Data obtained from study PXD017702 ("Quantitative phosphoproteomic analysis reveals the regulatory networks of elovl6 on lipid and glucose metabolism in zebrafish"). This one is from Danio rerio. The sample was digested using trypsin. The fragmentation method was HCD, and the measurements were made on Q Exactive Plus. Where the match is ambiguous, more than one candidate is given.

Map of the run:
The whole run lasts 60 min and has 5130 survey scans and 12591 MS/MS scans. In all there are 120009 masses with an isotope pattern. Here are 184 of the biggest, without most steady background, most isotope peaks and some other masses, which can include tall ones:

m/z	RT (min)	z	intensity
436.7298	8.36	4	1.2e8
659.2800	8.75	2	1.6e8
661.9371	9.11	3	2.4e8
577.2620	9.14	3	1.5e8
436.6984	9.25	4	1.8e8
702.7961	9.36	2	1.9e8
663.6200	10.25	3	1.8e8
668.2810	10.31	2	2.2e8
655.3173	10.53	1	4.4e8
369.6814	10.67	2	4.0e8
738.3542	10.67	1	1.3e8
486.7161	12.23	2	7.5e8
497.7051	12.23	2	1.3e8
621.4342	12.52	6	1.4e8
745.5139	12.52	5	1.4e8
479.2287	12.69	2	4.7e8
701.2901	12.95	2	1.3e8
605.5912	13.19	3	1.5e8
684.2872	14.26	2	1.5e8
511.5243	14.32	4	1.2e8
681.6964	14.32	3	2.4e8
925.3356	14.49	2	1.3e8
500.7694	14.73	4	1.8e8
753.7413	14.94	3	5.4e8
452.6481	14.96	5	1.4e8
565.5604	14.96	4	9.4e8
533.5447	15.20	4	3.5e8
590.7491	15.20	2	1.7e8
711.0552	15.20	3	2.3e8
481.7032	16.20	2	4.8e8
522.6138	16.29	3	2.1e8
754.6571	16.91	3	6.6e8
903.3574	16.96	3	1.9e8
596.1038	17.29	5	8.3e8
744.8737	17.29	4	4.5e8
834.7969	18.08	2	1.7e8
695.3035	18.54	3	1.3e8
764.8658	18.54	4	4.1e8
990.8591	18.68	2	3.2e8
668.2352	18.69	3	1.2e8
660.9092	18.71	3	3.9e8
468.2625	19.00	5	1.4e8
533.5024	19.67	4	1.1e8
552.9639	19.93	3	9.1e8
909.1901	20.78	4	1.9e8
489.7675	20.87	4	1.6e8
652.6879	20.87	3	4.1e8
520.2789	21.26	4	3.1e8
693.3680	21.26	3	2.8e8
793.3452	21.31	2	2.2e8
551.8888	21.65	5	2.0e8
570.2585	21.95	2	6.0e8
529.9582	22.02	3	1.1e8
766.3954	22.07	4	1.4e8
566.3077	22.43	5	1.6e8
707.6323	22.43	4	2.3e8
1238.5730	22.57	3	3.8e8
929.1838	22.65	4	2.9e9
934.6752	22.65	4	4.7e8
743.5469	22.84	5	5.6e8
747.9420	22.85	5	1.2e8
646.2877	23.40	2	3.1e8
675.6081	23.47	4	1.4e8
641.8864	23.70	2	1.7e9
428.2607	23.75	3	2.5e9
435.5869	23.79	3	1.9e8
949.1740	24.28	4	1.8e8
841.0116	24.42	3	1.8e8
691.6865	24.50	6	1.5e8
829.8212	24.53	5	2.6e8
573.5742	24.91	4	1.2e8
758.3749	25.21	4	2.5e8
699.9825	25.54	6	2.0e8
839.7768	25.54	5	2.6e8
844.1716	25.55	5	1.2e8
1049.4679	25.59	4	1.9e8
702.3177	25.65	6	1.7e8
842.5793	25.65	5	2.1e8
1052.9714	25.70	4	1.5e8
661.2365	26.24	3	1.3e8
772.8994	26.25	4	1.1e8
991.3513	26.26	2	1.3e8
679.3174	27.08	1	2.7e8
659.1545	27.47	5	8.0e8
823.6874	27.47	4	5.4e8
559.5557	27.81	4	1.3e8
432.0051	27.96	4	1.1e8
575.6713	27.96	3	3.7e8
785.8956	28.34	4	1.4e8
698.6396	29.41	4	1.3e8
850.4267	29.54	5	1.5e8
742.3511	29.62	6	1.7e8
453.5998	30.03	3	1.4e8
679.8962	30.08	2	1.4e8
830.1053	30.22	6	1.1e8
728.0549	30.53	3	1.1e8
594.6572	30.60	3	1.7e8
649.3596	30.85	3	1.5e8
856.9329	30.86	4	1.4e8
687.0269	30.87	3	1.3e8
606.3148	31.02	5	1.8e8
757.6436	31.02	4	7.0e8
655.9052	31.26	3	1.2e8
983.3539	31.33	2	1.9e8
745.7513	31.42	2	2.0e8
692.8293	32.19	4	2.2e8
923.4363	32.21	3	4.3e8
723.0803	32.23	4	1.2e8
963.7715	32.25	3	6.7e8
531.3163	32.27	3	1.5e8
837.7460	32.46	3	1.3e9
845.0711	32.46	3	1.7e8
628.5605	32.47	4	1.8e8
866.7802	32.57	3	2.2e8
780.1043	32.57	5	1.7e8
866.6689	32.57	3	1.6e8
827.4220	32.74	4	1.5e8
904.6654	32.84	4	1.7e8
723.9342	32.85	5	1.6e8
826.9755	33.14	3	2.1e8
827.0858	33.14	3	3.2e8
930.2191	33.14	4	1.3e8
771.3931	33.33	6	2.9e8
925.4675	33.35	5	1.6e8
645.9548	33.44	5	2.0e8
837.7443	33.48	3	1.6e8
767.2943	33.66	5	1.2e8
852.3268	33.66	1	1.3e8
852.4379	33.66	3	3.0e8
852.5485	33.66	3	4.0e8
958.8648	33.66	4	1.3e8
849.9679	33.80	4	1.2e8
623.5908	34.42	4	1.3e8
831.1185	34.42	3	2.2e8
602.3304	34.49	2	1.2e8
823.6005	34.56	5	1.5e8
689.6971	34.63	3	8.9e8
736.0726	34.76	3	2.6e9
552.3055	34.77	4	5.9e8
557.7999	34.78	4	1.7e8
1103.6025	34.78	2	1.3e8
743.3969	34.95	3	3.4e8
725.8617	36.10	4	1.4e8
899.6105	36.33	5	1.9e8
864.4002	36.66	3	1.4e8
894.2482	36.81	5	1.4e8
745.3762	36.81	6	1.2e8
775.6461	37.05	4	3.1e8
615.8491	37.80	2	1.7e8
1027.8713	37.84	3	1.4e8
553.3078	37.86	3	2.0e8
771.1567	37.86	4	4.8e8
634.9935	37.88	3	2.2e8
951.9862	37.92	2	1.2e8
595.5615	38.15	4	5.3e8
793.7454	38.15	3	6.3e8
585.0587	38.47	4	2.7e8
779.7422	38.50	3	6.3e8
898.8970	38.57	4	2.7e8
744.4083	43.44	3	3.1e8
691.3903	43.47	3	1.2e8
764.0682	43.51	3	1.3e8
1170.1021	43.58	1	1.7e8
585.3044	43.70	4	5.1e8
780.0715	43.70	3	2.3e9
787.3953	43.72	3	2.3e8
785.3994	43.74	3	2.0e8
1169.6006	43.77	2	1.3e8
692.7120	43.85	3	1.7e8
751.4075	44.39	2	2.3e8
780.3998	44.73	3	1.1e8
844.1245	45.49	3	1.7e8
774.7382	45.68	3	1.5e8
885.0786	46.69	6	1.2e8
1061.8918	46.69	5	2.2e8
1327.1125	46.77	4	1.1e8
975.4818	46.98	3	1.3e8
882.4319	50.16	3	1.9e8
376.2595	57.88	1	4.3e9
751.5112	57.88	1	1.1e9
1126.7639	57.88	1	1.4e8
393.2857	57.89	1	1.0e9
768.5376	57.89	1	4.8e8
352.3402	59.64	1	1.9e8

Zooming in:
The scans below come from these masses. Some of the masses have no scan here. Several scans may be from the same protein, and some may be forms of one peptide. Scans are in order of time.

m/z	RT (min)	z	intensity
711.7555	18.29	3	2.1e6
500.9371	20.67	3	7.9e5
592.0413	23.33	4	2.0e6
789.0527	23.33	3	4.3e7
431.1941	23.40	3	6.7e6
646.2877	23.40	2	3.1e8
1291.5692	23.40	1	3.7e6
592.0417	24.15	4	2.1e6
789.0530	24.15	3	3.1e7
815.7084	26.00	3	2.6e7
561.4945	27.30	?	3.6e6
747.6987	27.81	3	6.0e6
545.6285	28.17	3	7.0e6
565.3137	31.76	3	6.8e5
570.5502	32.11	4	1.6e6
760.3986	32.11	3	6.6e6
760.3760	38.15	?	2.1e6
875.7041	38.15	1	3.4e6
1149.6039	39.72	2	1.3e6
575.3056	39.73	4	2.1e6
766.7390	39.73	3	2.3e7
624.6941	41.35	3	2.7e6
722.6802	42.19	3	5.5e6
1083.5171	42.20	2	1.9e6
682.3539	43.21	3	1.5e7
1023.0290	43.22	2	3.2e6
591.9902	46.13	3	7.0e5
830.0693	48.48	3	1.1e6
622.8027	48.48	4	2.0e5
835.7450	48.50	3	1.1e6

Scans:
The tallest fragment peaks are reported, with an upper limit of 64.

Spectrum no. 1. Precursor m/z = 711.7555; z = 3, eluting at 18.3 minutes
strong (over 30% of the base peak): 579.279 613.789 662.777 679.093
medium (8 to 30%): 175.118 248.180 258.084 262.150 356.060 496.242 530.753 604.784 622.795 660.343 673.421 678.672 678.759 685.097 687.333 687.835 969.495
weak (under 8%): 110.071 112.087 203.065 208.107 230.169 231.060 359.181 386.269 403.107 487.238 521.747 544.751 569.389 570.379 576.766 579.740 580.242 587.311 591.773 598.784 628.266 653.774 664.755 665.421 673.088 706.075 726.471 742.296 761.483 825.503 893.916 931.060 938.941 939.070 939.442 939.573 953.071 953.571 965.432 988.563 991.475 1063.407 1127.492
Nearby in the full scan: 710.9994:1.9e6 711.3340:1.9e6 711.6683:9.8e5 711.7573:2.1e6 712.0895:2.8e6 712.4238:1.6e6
Ranked matches:
  (tmt)-RES(ph)TGRPIK(tmt)PPK(tmt) (0.80)
  (tmt)-REST(ph)GRPIK(tmt)PPK(tmt) (0.10)
Assigned peaks under the best match: R-NH3 immonium (112.087), whole tag (230.169), b1 (386.269), y6 2+ (569.389), y3 (570.379), precursor-H3PO4 3+ (679.093), precursor-NH3 3+ (706.075), y9 2+ (726.471), y11-H3PO4 2+ (825.503)

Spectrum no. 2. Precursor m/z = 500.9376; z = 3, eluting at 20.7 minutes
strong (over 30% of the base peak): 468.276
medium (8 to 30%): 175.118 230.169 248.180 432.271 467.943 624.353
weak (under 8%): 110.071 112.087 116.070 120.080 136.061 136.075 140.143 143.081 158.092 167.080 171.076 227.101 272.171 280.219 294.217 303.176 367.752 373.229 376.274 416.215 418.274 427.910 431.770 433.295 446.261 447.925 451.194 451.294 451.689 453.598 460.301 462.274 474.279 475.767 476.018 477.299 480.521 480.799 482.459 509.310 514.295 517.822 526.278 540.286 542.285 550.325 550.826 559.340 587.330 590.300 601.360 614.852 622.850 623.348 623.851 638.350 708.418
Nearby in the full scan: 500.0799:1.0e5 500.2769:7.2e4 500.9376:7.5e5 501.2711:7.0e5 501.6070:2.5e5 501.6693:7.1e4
Ranked matches:
  (tmt)-K(tmt)FEPGT(ph)QR (0.99)
Assigned peaks: R-NH3 immonium (112.087), F immonium (120.080), y1-NH3 (158.092), y1 (175.118), int. EP (227.101), whole tag (230.169), b1 2+ (294.217), y2 (303.176), b2 2+ (367.752), b3 2+ (432.271), precursor-H3PO4 3+ (468.276), b4 2+ (480.799), b5 2+ (509.310), y5-H3PO4 (540.286), b6-H3PO4 2+ (550.826), b7-H3PO4 2+ (614.852)

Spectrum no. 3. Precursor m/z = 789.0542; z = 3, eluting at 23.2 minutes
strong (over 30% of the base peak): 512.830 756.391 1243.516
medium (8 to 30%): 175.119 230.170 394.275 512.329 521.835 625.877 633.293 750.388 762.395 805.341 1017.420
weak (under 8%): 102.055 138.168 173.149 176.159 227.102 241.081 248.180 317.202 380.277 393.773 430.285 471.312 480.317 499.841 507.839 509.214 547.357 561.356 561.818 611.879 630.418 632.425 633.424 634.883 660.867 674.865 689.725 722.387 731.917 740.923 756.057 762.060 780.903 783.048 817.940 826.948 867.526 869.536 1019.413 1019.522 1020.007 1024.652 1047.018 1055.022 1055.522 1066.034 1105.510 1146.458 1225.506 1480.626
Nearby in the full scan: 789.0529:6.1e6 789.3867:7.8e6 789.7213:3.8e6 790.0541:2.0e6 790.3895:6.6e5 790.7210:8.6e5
Ranked matches:
  (tmt)-SLK(tmt)PGT(ph)PEPDGDSNQER (0.99)
Assigned peaks: E immonium (102.055), y1 (175.119), int. PE (227.102), whole tag (230.170), b1 (317.202), b3 2+ (394.275), b2 (430.285), b5 2+ (471.312), y9 2+ (509.214), b6-H3PO4 2+ (512.830), b7-H3PO4 2+ (561.356), b6 2+ (561.818), b8-H3PO4 2+ (625.877), y5 (633.293), b8 2+ (674.865), b10-H3PO4 2+ (731.917), precursor-H3PO4 3+ (756.391), b10 2+ (780.903), precursor-H2O 3+ (783.048), y7 (805.341), b12-H3PO4 2+ (817.940), y9 (1017.420), b6-H3PO4 (1024.652), y10 (1146.458), y11-H2O (1225.506), y11 (1243.516), y14-H3PO4 (1480.626)

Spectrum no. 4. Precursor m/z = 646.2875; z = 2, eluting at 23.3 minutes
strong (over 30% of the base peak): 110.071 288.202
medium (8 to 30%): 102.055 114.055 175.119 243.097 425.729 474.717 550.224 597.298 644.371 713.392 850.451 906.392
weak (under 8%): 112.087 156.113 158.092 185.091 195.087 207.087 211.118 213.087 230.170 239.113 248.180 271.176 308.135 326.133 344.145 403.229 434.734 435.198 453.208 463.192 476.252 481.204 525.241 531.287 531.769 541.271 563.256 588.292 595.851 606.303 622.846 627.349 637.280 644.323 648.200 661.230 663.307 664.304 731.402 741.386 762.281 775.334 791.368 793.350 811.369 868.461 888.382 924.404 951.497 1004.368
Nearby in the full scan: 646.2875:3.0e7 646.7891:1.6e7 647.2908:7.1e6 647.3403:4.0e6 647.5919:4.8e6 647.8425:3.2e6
Ranked matches:
  (ac)-AETHS(ph)LQDLR (0.99)
Assigned peaks: E immonium (102.055), H immonium (110.071), R-NH3 immonium (112.087), b1 (114.055), y1-NH3 (158.092), y1 (175.119), int. TH-CO (211.118), int. TH (239.113), b2 (243.097), y2-NH3 (271.176), y2 (288.202), b3-H2O (326.133), b3 (344.145), y3 (403.229), y7-H3PO4 2+ (425.729), a4 (453.208), b4-H2O (463.192), y7 2+ (474.717), y8-H3PO4 2+ (476.252), b4 (481.204), y8 2+ (525.241), y4 (531.287), b5-H3PO4 (550.224), precursor-H3PO4 2+ (597.298), y5-NH3 (627.349), precursor-H2O 2+ (637.280), y5 (644.371), b5 (648.200), b6-H3PO4 (663.307), y6-H3PO4 (713.392), b7-H3PO4 (791.368), y6 (811.369), y7-H3PO4 (850.451), b8-H3PO4 (906.392), y8-H3PO4 (951.497), b8 (1004.368)

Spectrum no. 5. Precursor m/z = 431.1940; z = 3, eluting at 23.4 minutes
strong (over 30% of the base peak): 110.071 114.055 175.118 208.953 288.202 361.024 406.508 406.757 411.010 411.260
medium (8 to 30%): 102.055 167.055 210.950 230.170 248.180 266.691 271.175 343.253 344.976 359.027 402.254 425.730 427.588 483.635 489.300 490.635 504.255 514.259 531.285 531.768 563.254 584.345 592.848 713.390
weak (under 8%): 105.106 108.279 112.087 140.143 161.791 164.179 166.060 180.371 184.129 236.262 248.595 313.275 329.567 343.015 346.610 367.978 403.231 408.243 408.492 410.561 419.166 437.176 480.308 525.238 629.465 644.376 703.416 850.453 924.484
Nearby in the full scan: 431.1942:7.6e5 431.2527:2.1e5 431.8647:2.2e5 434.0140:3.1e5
Same neutral mass as scan 4, in a different charge state and at about the same time. The peaks in common include scan 4's b1, y1, y2, y3, y4, y5 and y8 2+.
Ranked matches:
  (ac)-AETHS(ph)LQDLR (0.99)
Assigned peaks: E immonium (102.055), H immonium (110.071), R-NH3 immonium (112.087), b1 (114.055), y1 (175.118), y2-NH3 (271.175), y2 (288.202), y3 (403.231), y7-H3PO4 2+ (425.730), y4-NH3 (514.259), y8 2+ (525.238), y4 (531.285), y5 (644.376), y6-H3PO4 (713.390), y7-H3PO4 (850.453)

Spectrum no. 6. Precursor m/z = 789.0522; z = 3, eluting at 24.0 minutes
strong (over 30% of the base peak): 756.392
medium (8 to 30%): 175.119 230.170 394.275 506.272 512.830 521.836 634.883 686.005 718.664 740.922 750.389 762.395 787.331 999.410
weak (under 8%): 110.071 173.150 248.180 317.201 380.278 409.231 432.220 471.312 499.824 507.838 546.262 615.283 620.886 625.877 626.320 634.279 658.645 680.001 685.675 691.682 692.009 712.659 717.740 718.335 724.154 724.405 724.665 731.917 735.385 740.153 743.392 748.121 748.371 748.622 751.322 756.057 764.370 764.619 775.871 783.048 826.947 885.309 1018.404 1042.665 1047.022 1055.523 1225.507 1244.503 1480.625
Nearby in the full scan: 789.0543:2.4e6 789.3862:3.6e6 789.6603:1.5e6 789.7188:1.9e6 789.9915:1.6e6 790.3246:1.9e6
Same precursor as scan 3. A modification may sit on another residue here, which would move the fragments between the two sites. The peaks in common include scan 3's b1, b3 2+, b5 2+ and y1.
Ranked matches:
  (tmt)-SLK(tmt)PGTPEPDGDS(ph)NQER (0.99)
Assigned peaks: y1 (175.119), whole tag (230.170), b1 (317.201), b3 2+ (394.275), y3 (432.220), b5 2+ (471.312), b6-H2O 2+ (512.830), b6 2+ (521.836), y4 (546.262), y5-H3PO4 (615.283), b8-H2O 2+ (625.877), b8 2+ (634.883), b10-H2O 2+ (731.917), b10 2+ (740.922), precursor-H3PO4 3+ (756.392), precursor-H2O 3+ (783.048), y7-H3PO4 (787.331), b12 2+ (826.947), y7 (885.309), y9-H3PO4 (999.410), b6 (1042.665), b16-H3PO4 2+ (1047.022), y11-H3PO4 (1225.507), y14-H3PO4 (1480.625)

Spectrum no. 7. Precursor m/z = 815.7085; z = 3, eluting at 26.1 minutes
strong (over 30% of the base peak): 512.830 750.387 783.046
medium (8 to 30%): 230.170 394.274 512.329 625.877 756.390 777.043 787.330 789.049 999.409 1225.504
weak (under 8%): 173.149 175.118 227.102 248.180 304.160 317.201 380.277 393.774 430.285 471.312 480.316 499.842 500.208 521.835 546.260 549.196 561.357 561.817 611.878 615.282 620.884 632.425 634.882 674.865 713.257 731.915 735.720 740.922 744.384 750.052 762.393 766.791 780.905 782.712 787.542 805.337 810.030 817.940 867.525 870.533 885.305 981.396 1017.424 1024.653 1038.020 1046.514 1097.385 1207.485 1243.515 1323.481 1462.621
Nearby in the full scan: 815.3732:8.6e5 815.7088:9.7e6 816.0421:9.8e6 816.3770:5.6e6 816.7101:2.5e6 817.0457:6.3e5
Compared with scan 3, the neutral mass is about 79.96 Da heavier. Recurring here: scan 3's b1, b2, b3 2+, b5 2+, b6 2+, b8 2+, b10 2+ and y1. Moved by the same mass, divided by the ion's charge: that scan's y5 to 713.257, y7 to 885.305, y9 to 1097.385, y9 2+ to 549.196, y11 to 1323.481.
Ranked matches:
  (tmt)-SLK(tmt)PGT(ph)PEPDGDS(ph)NQER (0.99)
Assigned peaks: y1 (175.118), int. PE (227.102), whole tag (230.170), y2 (304.160), b1 (317.201), b3 2+ (394.274), b2 (430.285), b5 2+ (471.312), y9-H3PO4 2+ (500.208), b6-H3PO4 2+ (512.830), y4 (546.260), y9 2+ (549.196), b7-H3PO4 2+ (561.357), b6 2+ (561.817), y5-H3PO4 (615.282), b8-H3PO4 2+ (625.877), b8 2+ (674.865), y5 (713.257), b10-H3PO4 2+ (731.915), b10 2+ (780.905), precursor-H3PO4 3+ (783.046), y7-H3PO4 (787.330), b3 (787.542), precursor-NH3 3+ (810.030), b12-H3PO4 2+ (817.940), y7 (885.305), y9-H3PO4 (999.409), b6-H3PO4 (1024.653), y9 (1097.385), y11-H3PO4 (1225.504), y11 (1323.481)

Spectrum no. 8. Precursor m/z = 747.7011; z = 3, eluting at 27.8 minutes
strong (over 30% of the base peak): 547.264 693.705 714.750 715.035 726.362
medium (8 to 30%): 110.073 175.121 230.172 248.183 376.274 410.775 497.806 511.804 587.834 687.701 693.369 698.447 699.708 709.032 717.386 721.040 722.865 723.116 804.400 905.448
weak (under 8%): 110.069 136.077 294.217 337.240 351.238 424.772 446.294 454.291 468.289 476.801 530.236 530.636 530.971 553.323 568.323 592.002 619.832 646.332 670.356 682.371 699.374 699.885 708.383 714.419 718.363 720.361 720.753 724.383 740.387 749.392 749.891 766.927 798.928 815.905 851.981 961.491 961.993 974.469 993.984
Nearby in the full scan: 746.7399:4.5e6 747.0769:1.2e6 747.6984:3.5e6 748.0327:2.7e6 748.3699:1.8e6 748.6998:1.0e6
Ranked matches:
  (tmt)-K(tmt)NFSSM(ox)S(ph)TSAVPMGSR (0.95)
Assigned peaks: y1 (175.121), b1 2+ (294.217), b2 2+ (351.238), b3 2+ (424.772), b4 2+ (468.289), b5 2+ (511.804), y5-NH3 (530.236), y5 (547.264), b7-H3PO4 2+ (619.832), y6 (646.332), b8-H3PO4 2+ (670.356), precursor-H3PO4 3+ (715.035), precursor-CH4SO 3+ (726.362), b10-H3PO4 2+ (749.392), b10-H3PO4 2+ 13C (749.891), b11-H3PO4 2+ (798.928), y8 (804.400), y9 (905.448), y10-H3PO4 (974.469)

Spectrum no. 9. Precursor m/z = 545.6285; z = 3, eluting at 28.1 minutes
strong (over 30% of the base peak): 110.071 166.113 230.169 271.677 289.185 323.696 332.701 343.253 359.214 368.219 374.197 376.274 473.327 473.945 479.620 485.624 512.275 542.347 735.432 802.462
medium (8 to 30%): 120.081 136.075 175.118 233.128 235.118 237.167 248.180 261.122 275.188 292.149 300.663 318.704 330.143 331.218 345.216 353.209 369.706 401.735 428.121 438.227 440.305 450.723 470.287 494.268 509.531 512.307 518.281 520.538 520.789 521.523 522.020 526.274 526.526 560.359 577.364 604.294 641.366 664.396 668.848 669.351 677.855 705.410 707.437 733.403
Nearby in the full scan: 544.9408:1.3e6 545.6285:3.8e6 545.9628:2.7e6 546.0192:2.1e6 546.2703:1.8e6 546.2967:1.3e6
Ranked matches:
  (tmt)-LPHSAPYS(ph)PK(tmt) (0.99)
Assigned peaks: H immonium (110.071), Y immonium (136.075), whole tag (230.169), int. PY-CO (233.128), int. PH (235.118), y2 2+ (237.167), int. PY (261.122), y3-H3PO4 2+ (271.677), b3 2+ (289.185), b4-H2O 2+ (323.696), b4 2+ (332.701), b1 (343.253), y4-H3PO4 2+ (353.209), b5-H2O 2+ (359.214), b5 2+ (368.219), y1 (376.274), y5-H3PO4 2+ (401.735), int. PYS(ph) (428.121), b2 (440.305), y5 2+ (450.723), y2 (473.327), y3-H3PO4 (542.347), b3 (577.364), b4 (664.396), y4-H3PO4 (705.410), a5 (707.437), b5 (735.432), y5-H3PO4 (802.462)

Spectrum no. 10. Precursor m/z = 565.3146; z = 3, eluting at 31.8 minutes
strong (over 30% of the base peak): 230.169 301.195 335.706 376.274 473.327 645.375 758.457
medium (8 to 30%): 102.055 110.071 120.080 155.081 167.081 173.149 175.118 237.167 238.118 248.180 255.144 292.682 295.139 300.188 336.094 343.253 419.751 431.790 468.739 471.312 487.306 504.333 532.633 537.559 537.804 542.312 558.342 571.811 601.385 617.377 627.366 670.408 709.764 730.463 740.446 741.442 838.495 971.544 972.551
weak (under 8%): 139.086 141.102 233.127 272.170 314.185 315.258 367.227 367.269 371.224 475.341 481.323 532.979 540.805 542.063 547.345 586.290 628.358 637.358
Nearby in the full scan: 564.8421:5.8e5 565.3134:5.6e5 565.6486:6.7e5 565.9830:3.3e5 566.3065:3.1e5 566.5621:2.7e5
Ranked matches:
  (tmt)-LQSSIPAS(ph)PQK(tmt) (0.99)
Assigned peaks: whole tag (230.169), y3-NH3 2+ (292.682), y3 2+ (301.195), a1 (315.258), y4-H3PO4 2+ (335.706), int. PAS(ph) (336.094), b1 (343.253), y5-H3PO4 2+ (371.224), y1 (376.274), y6-H3PO4 2+ (419.751), y6 2+ (468.739), b2 (471.312), y2-NH3 (487.306), y2 (504.333), b3 (558.342), y3 (601.385), a4 (617.377), b4-H2O (627.366), b4 (645.375), y4-H3PO4 (670.408), a5 (730.463), b5-H2O (740.446), b5 (758.457)

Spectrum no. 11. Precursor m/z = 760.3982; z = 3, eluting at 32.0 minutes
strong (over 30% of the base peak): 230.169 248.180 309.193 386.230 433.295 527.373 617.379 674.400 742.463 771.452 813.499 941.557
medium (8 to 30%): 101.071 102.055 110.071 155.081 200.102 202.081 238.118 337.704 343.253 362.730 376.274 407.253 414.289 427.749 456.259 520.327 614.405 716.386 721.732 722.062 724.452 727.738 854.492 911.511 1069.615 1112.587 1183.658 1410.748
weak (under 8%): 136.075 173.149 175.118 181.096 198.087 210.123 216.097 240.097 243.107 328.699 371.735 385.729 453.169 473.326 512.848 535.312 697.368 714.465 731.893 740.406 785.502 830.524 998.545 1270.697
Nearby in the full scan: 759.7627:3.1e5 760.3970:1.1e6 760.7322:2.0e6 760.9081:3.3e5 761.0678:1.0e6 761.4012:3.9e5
Ranked matches:
  (tmt)-LALSQAQQNSGT(ph)PGPSGK(tmt) (0.99)
Assigned peaks: Q immonium (101.071), int. PG (155.081), int. SQ-H2O (198.087), int. QA (200.102), int. NS (202.081), int. SQ (216.097), whole tag (230.169), int. QN (243.107), y4 2+ (309.193), y5-H2O 2+ (328.699), y5 2+ (337.704), b1 (343.253), y1 (376.274), y6 2+ (386.230), b2 (414.289), y7-H3PO4 2+ (427.749), y2 (433.295), y8-H3PO4 2+ (456.259), y3 (520.327), b3 (527.373), b4 (614.405), y4 (617.379), y5 (674.400), a5 (714.465), b5-H2O (724.452), precursor-H3PO4 3+ (727.738), b5 (742.463), y6 (771.452), a6 (785.502), b6 (813.499), y7-H3PO4 (854.492), y8-H3PO4 (911.511), b7 (941.557), y9-H3PO4 (998.545), b8 (1069.615), y10-H3PO4 (1112.587), b9 (1183.658), b10 (1270.697), b12-H3PO4 (1410.748)

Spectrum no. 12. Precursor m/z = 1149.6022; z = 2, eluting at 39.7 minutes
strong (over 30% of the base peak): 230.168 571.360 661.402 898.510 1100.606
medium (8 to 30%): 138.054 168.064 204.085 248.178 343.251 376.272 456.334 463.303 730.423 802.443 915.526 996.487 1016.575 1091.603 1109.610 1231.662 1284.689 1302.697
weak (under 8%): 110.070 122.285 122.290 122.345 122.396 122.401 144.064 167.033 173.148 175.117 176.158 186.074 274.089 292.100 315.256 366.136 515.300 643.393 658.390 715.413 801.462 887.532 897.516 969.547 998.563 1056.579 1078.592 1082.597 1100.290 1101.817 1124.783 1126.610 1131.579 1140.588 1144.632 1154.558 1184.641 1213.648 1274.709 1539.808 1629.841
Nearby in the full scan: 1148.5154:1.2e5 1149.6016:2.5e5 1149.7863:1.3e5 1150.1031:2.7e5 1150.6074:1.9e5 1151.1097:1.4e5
Ranked matches:
  (tmt)-ILDSGSLTQSAPAS(ph)PTSK(tmt) (0.99)
Assigned peaks: whole tag (230.168), a1 (315.256), b1 (343.251), y1 (376.272), b2 (456.334), y2 (463.303), b3 (571.360), y4-H2O (643.393), b4 (658.390), y4 (661.402), b5 (715.413), y5-H3PO4 (730.423), y6-H3PO4 (801.462), b6 (802.443), a7 (887.532), b7-H2O (897.516), y7-H3PO4 (898.510), b7 (915.526), y8-H3PO4 (969.547), y7 (996.487), b8-H2O (998.563), b8 (1016.575), y9-H3PO4 (1056.579), precursor-H3PO4 2+ (1100.606), b9-H2O (1126.610), precursor-H2O 2+ (1140.588), b9 (1144.632), y9 (1154.558), y10-H3PO4 (1184.641), b10-H2O (1213.648), b10 (1231.662), a11 (1274.709), b11-H2O (1284.689), b11 (1302.697), b14-H3PO4 (1539.808), y15-H3PO4 (1629.841)

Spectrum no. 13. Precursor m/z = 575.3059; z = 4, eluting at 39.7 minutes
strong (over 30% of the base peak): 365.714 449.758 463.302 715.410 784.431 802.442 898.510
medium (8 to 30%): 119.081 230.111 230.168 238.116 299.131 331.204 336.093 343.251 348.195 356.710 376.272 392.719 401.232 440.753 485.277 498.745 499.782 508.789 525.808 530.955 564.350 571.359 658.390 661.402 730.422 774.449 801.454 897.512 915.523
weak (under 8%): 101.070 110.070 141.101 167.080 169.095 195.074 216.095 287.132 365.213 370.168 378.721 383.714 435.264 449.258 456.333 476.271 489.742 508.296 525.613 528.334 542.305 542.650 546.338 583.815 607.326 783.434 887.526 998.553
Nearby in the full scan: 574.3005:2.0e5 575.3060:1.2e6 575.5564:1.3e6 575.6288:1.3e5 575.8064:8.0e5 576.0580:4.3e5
The same neutral mass as scan 12, in a different charge state and at about the same time. Recurring here: scan 12's b3, b4, b5, b6, b7, y1, y2 and y4.
Ranked matches:
  (tmt)-ILDSGSLTQSAPAS(ph)PTSK(tmt) (0.99)
Assigned peaks: Q immonium (101.070), int. AP-CO (141.101), int. AP (169.095), int. QS (216.095), int. TQ (230.111), whole tag (230.168), int. QSA (287.132), y4 2+ (331.204), int. PAS(ph) (336.093), b1 (343.251), y5-H3PO4 2+ (365.714), y1 (376.272), y6-H3PO4 2+ (401.232), y7-H3PO4 2+ (449.758), b2 (456.333), y2 (463.302), y8-H3PO4 2+ (485.277), y7-H2O 2+ (489.742), y7 2+ (498.745), y3-H2O (546.338), y3 (564.350), b3 (571.359), b4 (658.390), y4 (661.402), b5 (715.410), y5-H3PO4 (730.422), a6 (774.449), b6-H2O (784.431), y6-H3PO4 (801.454), b6 (802.442), a7 (887.526), b7-H2O (897.512), y7-H3PO4 (898.510), b7 (915.523), b8-H2O (998.553)

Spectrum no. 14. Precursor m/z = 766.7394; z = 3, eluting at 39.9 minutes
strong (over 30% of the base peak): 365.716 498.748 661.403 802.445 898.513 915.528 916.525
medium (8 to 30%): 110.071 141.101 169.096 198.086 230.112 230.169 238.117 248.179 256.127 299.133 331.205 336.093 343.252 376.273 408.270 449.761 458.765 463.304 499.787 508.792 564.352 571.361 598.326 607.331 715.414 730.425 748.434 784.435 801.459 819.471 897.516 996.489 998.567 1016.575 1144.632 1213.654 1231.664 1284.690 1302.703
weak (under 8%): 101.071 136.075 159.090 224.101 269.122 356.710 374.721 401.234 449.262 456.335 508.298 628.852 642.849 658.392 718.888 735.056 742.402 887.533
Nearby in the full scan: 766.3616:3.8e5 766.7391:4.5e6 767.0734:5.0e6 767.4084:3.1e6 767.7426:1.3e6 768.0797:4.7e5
Same neutral mass as scan 13, at another charge and at about the same time. A modification may sit on another residue here, which would move the fragments between the two sites. Shared peaks include that scan's b5, b6, b7, y1, y2, y3, y4 and y4 2+.
Ranked matches:
  (tmt)-ILDSGSLTQS(ph)APASPTSK(tmt) (0.90)
  (tmt)-ILDSGSLTQSAPAS(ph)PTSK(tmt) (0.10)
Assigned peaks under the best match: Q immonium (101.071), int. AP-CO (141.101), int. AP (169.096), int. TQ (230.112), whole tag (230.169), int. PAS-H2O (238.117), int. PAS (256.127), y4 2+ (331.205), int. S(ph)AP (336.093), b1 (343.252), y5-H2O 2+ (365.716), y5 2+ (374.721), y1 (376.273), y6-H2O 2+ (401.234), y7-H2O 2+ (449.761), b2 (456.335), y7 2+ (458.765), y2 (463.304), y3 (564.352), b3 (571.361), b4 (658.392), y4 (661.403), b5 (715.414), y5-H2O (730.425), y5 (748.434), b6-H2O (784.435), y6-H2O (801.459), b6 (802.445), y6 (819.471), a7 (887.533), b7-H2O (897.516), y7-H2O (898.513), b7 (915.528), y7 (916.525), b8-H2O (998.567), b8 (1016.575), b9 (1144.632), b10-H3PO4 (1213.654), b11-H3PO4 (1284.690)

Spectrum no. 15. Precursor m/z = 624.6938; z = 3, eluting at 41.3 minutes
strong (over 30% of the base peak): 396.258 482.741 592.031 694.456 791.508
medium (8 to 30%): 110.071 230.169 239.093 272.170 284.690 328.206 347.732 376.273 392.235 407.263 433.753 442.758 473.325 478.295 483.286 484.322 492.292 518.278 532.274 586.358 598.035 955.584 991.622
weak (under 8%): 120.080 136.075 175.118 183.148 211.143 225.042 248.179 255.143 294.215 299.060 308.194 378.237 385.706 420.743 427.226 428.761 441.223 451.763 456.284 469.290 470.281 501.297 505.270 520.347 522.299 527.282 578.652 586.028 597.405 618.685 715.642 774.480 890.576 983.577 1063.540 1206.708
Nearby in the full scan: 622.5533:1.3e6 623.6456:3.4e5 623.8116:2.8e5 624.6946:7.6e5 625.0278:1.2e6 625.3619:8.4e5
Ranked matches:
  (tmt)-RLS(ph)SQTVPPLVIPR (0.98)
Assigned peaks: y1 (175.118), int. PL-CO (183.148), int. PL (211.143), whole tag (230.169), y2-NH3 (255.143), y2 (272.170), b3-H3PO4 2+ (284.690), int. PPL (308.194), b4-H3PO4 2+ (328.206), y6 2+ (347.732), b5-H3PO4 2+ (392.235), y7 2+ (396.258), int. VPPL (407.263), b5 2+ (441.223), b6-H3PO4 2+ (442.758), b6-H2O 2+ (482.741), y4 (484.322), b7-H3PO4 2+ (492.292), int. PPLVI (520.347), b7-H2O 2+ (532.274), precursor-H3PO4 3+ (592.031), y5 (597.405), precursor-H2O 3+ (618.685), y6 (694.456), y7-NH3 (774.480), y7 (791.508), y8 (890.576), b7-H3PO4 (983.577), y9 (991.622), b7-H2O (1063.540), y11 (1206.708)

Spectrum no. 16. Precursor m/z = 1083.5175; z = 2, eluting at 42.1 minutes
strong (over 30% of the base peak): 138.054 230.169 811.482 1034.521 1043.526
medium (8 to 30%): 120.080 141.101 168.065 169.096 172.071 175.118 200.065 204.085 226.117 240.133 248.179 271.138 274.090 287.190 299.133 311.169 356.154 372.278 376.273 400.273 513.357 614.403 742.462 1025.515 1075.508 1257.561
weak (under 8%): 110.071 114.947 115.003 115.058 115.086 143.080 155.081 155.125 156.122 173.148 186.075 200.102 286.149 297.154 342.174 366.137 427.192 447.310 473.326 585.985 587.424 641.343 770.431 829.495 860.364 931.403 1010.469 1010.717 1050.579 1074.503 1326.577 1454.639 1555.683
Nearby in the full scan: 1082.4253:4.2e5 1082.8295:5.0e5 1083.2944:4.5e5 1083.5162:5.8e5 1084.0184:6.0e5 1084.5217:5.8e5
Ranked matches:
  (tmt)-GLLTQS(ph)PTQASC(cam)YFQR (0.95)
Assigned peaks: F immonium (120.080), y1 (175.118), int. QA (200.102), whole tag (230.169), y2-NH3 (286.149), b1 (287.190), a2 (372.278), b2 (400.273), b3 (513.357), b4 (614.403), b5 (742.462), b6-H3PO4 (811.482), y6 (860.364), y7 (931.403), precursor-H3PO4 2+ (1034.521), precursor-H2O 2+ (1074.503), y10 (1257.561), y11-H3PO4 (1326.577), y12-H3PO4 (1454.639), y13-H3PO4 (1555.683)

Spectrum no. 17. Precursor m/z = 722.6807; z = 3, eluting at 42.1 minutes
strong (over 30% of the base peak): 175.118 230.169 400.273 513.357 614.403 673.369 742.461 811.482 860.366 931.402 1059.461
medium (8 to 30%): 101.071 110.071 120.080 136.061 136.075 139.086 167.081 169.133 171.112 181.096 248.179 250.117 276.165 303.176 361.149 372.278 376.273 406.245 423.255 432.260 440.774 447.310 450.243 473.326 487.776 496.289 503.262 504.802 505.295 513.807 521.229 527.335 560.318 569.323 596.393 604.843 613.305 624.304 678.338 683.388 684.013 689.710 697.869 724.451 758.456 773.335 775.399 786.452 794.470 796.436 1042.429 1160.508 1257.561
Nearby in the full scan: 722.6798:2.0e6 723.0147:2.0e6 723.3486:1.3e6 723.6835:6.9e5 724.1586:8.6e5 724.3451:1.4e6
Same neutral mass as scan 16, at another charge and at about the same time. The peaks in common include scan 16's b2, b3, b4, b5, y1, y6, y7 and y10.
Ranked matches:
  (tmt)-GLLTQS(ph)PTQASC(cam)YFQR (0.99)
Assigned peaks: Q immonium (101.071), F immonium (120.080), Y immonium (136.075), y1 (175.118), whole tag (230.169), y2 (303.176), a2 (372.278), b2 (400.273), y3 (450.243), b3 (513.357), y8-H2O 2+ (521.229), b4-H2O (596.393), y4 (613.305), b4 (614.403), b5-H2O (724.451), b5 (742.461), y5 (773.335), b6-H3PO4 (811.482), y6 (860.366), y7 (931.402), y8-NH3 (1042.429), y8 (1059.461), y9 (1160.508), y10 (1257.561)

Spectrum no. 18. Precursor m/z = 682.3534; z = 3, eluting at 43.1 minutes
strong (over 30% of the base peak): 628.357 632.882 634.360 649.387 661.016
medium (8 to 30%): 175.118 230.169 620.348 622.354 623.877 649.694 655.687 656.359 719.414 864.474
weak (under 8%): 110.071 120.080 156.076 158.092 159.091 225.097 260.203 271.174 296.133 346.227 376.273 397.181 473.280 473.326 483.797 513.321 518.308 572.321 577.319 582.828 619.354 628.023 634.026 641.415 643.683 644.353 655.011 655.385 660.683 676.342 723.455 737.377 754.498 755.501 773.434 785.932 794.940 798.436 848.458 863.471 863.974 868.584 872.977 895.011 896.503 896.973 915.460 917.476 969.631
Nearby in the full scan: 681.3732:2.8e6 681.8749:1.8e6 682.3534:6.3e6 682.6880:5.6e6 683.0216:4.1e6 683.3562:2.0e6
Ranked matches:
  (tmt)-M(ox)SLPLSRS(ph)EVFGQLR (0.75)
  (tmt)-M(ox)SLPLS(ph)RSEVFGQLR (0.20)
Assigned peaks under the best match: F immonium (120.080), y1-NH3 (158.092), y1 (175.118), whole tag (230.169), y2-NH3 (271.174), y4 (473.280), b3-CH4SO (513.321), b3 (577.319), y5 (620.348), precursor-H3PO4 3+ (649.694), b4-H2O (656.359), precursor-CH4SO 3+ (661.016), precursor-H2O 3+ (676.342), y6 (719.414), b5-CH4SO (723.455), y14-H3PO4 2+ (785.932), y7 (848.458), y8-H3PO4 (917.476)

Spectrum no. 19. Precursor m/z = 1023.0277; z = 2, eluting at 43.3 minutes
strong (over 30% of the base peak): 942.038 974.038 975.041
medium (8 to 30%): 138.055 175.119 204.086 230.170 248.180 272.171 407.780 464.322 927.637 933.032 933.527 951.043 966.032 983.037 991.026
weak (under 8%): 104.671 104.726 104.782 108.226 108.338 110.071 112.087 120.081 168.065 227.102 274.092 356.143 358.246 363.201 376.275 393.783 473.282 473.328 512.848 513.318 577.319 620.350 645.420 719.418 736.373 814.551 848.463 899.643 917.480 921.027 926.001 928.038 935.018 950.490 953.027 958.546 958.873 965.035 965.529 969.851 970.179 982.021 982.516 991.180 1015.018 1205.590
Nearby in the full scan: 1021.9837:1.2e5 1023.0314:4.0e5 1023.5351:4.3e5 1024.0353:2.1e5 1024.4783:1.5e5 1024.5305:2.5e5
Ranked matches:
  (tmt)-M(ox)SLPLSRS(ph)EVFGQLR (0.80)
  (tmt)-M(ox)SLPLS(ph)RSEVFGQLR (0.15)
Assigned peaks under the best match: R-NH3 immonium (112.087), F immonium (120.081), y1 (175.119), whole tag (230.170), y4 (473.282), b3 (577.319), y5 (620.350), y6 (719.418), y7 (848.463), y8-H3PO4 (917.480), precursor-H3PO4 2+ (974.038), precursor-CH4SO 2+ (991.026)

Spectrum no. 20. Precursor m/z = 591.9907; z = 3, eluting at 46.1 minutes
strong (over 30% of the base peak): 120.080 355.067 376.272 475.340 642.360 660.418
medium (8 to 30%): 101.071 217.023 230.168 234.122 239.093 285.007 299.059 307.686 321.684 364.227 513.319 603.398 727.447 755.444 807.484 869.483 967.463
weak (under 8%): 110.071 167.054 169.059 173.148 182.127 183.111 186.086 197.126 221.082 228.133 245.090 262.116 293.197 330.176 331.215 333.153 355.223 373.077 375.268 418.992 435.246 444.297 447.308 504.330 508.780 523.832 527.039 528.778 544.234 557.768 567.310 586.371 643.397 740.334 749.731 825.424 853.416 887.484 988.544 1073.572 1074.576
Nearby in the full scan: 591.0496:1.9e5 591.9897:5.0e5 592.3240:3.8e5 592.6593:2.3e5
Ranked matches:
  (tmt)-TLS(ph)EINFGQVK(tmt) (0.99)
Assigned peaks: Q immonium (101.071), F immonium (120.080), int. GQ (186.086), int. IN (228.133), whole tag (230.168), int. NF-CO (234.122), int. NF (262.116), b1 (331.215), int. FGQ (333.153), y1 (376.272), b2 (444.297), y2 (475.340), b3-H3PO4 (513.319), y3-NH3 (586.371), y3 (603.398), b4-H3PO4 (642.360), y4-NH3 (643.397), y4 (660.418), b4 (740.334), b5-H3PO4 (755.444), y5 (807.484), a5 (825.424), b5 (853.416), b6-H3PO4 (869.483), b6 (967.463), b8-H3PO4 (1073.572), b8-H3PO4 13C (1074.576)

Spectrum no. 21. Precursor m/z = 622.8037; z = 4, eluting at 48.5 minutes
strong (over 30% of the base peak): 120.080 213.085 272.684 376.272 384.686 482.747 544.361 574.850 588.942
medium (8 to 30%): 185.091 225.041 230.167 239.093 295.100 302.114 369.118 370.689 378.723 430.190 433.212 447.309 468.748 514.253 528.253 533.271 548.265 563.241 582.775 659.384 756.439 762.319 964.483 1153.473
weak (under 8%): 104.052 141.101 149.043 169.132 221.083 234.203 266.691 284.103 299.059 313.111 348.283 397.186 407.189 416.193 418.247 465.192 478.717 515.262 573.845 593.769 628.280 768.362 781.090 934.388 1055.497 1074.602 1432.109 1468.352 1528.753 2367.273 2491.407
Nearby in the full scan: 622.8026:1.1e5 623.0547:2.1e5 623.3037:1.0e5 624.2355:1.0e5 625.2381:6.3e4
Ranked matches:
  (tmt)-TSDC(cam)S(ph)PPVMSTFLPDPAK(tmt) (0.99)
Assigned peaks: M immonium (104.052), F immonium (120.080), int. PD-CO (185.091), int. PD (213.085), whole tag (230.167), y3 2+ (272.684), y1 (376.272), y5 2+ (378.723), b2 (418.247), y2 (447.309), b3-H2O (515.262), b3 (533.271), y3 (544.361), y4 (659.384), y5 (756.439), b5-H3PO4 (762.319), b8-H3PO4 (1055.497), b8 (1153.473)

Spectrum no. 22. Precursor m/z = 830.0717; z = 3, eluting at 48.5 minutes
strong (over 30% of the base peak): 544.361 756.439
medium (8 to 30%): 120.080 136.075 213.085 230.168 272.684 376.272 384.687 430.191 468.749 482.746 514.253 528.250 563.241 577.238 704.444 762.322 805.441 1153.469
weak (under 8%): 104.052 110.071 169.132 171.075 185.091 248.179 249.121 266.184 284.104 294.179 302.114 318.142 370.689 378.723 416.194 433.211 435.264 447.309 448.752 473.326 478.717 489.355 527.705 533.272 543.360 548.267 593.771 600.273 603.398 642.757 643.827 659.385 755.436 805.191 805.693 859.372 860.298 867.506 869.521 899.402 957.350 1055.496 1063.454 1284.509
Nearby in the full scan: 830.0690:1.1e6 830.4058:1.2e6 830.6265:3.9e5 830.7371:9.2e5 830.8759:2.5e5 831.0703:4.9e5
The same neutral mass as scan 21, in a different charge state and at about the same time. Recurring here: that scan's b8, y1, y2, y3, y3 2+, y4, y5 and y5 2+.
Ranked matches:
  (tmt)-TSDC(cam)S(ph)PPVMSTFLPDPAK(tmt) (0.98)
Assigned peaks: M immonium (104.052), F immonium (120.080), int. PD-CO (185.091), int. PD (213.085), whole tag (230.168), int. TF (249.121), y3 2+ (272.684), int. PPV (294.179), y1 (376.272), y5 2+ (378.723), y6 2+ (435.264), y2 (447.309), b3 (533.272), y3 (544.361), y4 (659.385), y5 (756.439), b5-H3PO4 (762.322), b6-H3PO4 (859.372), b5 (860.298), y6 (869.521), b6 (957.350), b8-H3PO4 (1055.496), b8 (1153.469), b9 (1284.509)

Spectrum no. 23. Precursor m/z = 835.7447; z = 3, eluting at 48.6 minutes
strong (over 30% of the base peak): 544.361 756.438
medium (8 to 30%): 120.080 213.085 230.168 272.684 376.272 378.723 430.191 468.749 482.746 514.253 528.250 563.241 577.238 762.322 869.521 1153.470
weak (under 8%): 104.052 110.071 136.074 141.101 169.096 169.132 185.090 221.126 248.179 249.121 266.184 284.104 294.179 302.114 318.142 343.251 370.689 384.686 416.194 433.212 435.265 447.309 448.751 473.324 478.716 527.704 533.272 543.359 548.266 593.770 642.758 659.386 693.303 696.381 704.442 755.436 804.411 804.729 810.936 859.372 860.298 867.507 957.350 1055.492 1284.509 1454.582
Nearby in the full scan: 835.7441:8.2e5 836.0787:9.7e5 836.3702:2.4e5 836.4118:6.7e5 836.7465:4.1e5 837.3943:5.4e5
Ranked matches:
  (tmt)-TSDC(cam)S(ph)PPVM(ox)STFLPDPAK(tmt) as its M+1 isotope (0.99)
Assigned peaks: M immonium (104.052), F immonium (120.080), int. PA-CO (141.101), int. PA (169.096), int. PD-CO (185.090), int. PD (213.085), int. TF-CO (221.126), whole tag (230.168), int. TF (249.121), y3 2+ (272.684), int. PPV (294.179), y1 (376.272), y5 2+ (378.723), y6 2+ (435.265), y2 (447.309), b3 (533.272), y3 (544.361), y4 (659.386), b4 (693.303), y5 (756.438), b5-H3PO4 (762.322), b6-H3PO4 (859.372), b5 (860.298), y6 (869.521), b6 (957.350), b8-H3PO4 (1055.492), b8 (1153.470)

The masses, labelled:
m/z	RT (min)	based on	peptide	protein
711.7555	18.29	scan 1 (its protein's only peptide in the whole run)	(tmt)-RES(ph)TGRPIK(tmt)PPK(tmt) (site uncertain)	brd3a (rests on one peptide)
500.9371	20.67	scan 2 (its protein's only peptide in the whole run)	(tmt)-K(tmt)FEPGT(ph)QR	mob3a (rests on one peptide)
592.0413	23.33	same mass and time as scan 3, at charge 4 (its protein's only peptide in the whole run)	(tmt)-SLK(tmt)PGT(ph)PEPDGDSNQER	rnf20 (rests on one peptide)
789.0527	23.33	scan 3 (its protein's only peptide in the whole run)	(tmt)-SLK(tmt)PGT(ph)PEPDGDSNQER	rnf20 (rests on one peptide)
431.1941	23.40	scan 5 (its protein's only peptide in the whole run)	(ac)-AETHS(ph)LQDLR	golga7 (rests on one peptide)
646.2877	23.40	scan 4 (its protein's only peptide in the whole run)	(ac)-AETHS(ph)LQDLR	golga7 (rests on one peptide)
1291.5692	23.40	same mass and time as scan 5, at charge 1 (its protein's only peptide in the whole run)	(ac)-AETHS(ph)LQDLR	golga7 (rests on one peptide)
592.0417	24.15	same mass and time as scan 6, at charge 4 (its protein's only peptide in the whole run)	(tmt)-SLK(tmt)PGTPEPDGDS(ph)NQER	rnf20 (rests on one peptide)
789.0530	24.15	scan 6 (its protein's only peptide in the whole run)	(tmt)-SLK(tmt)PGTPEPDGDS(ph)NQER	rnf20 (rests on one peptide)
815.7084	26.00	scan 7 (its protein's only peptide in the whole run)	(tmt)-SLK(tmt)PGT(ph)PEPDGDS(ph)NQER	rnf20 (rests on one peptide)
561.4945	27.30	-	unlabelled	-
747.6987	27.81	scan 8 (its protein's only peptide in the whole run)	(tmt)-K(tmt)NFSSM(ox)S(ph)TSAVPMGSR	krt5 (or a close relative) (rests on one peptide)
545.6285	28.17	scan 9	(tmt)-LPHSAPYS(ph)PK(tmt)	tdrd7b
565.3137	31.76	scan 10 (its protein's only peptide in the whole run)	(tmt)-LQSSIPAS(ph)PQK(tmt)	dnm1l (rests on one peptide)
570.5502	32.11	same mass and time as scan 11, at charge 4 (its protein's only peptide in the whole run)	(tmt)-LALSQAQQNSGT(ph)PGPSGK(tmt)	luc7l3 (rests on one peptide)
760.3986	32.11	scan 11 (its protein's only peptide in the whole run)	(tmt)-LALSQAQQNSGT(ph)PGPSGK(tmt)	luc7l3 (rests on one peptide)
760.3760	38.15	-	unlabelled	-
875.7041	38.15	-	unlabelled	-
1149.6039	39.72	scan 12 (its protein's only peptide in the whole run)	(tmt)-ILDSGSLTQSAPAS(ph)PTSK(tmt)	rptor (rests on one peptide)
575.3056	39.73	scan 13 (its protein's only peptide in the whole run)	(tmt)-ILDSGSLTQSAPAS(ph)PTSK(tmt)	rptor (rests on one peptide)
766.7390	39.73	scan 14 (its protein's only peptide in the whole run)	(tmt)-ILDSGSLTQS(ph)APASPTSK(tmt) (site uncertain)	rptor (rests on one peptide)
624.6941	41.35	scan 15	(tmt)-RLS(ph)SQTVPPLVIPR	tdrd7b
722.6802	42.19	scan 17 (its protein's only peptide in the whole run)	(tmt)-GLLTQS(ph)PTQASC(cam)YFQR	ahr2 (rests on one peptide)
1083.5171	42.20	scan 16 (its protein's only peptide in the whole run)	(tmt)-GLLTQS(ph)PTQASC(cam)YFQR	ahr2 (rests on one peptide)
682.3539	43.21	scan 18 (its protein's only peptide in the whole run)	(tmt)-M(ox)SLPLSRS(ph)EVFGQLR (site uncertain)	g6pd (rests on one peptide)
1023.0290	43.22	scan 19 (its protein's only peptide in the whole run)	(tmt)-M(ox)SLPLSRS(ph)EVFGQLR (site uncertain)	g6pd (rests on one peptide)
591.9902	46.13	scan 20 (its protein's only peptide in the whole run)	(tmt)-TLS(ph)EINFGQVK(tmt)	map4k3a (rests on one peptide)
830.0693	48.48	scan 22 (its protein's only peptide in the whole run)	(tmt)-TSDC(cam)S(ph)PPVMSTFLPDPAK(tmt)	tjp2b (rests on one peptide)
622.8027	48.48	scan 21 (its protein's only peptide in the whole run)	(tmt)-TSDC(cam)S(ph)PPVMSTFLPDPAK(tmt)	tjp2b (rests on one peptide)
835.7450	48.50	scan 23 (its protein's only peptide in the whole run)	(tmt)-TSDC(cam)S(ph)PPVM(ox)STFLPDPAK(tmt) as its M+1 isotope	tjp2b (rests on one peptide)

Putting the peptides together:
- Scans 9 and 15: 2 peptides of Tudor domain-containing protein 7B (tdrd7b, E7FDW8). These scans cover residues 222-231 and 431-444 of its 1085 residues.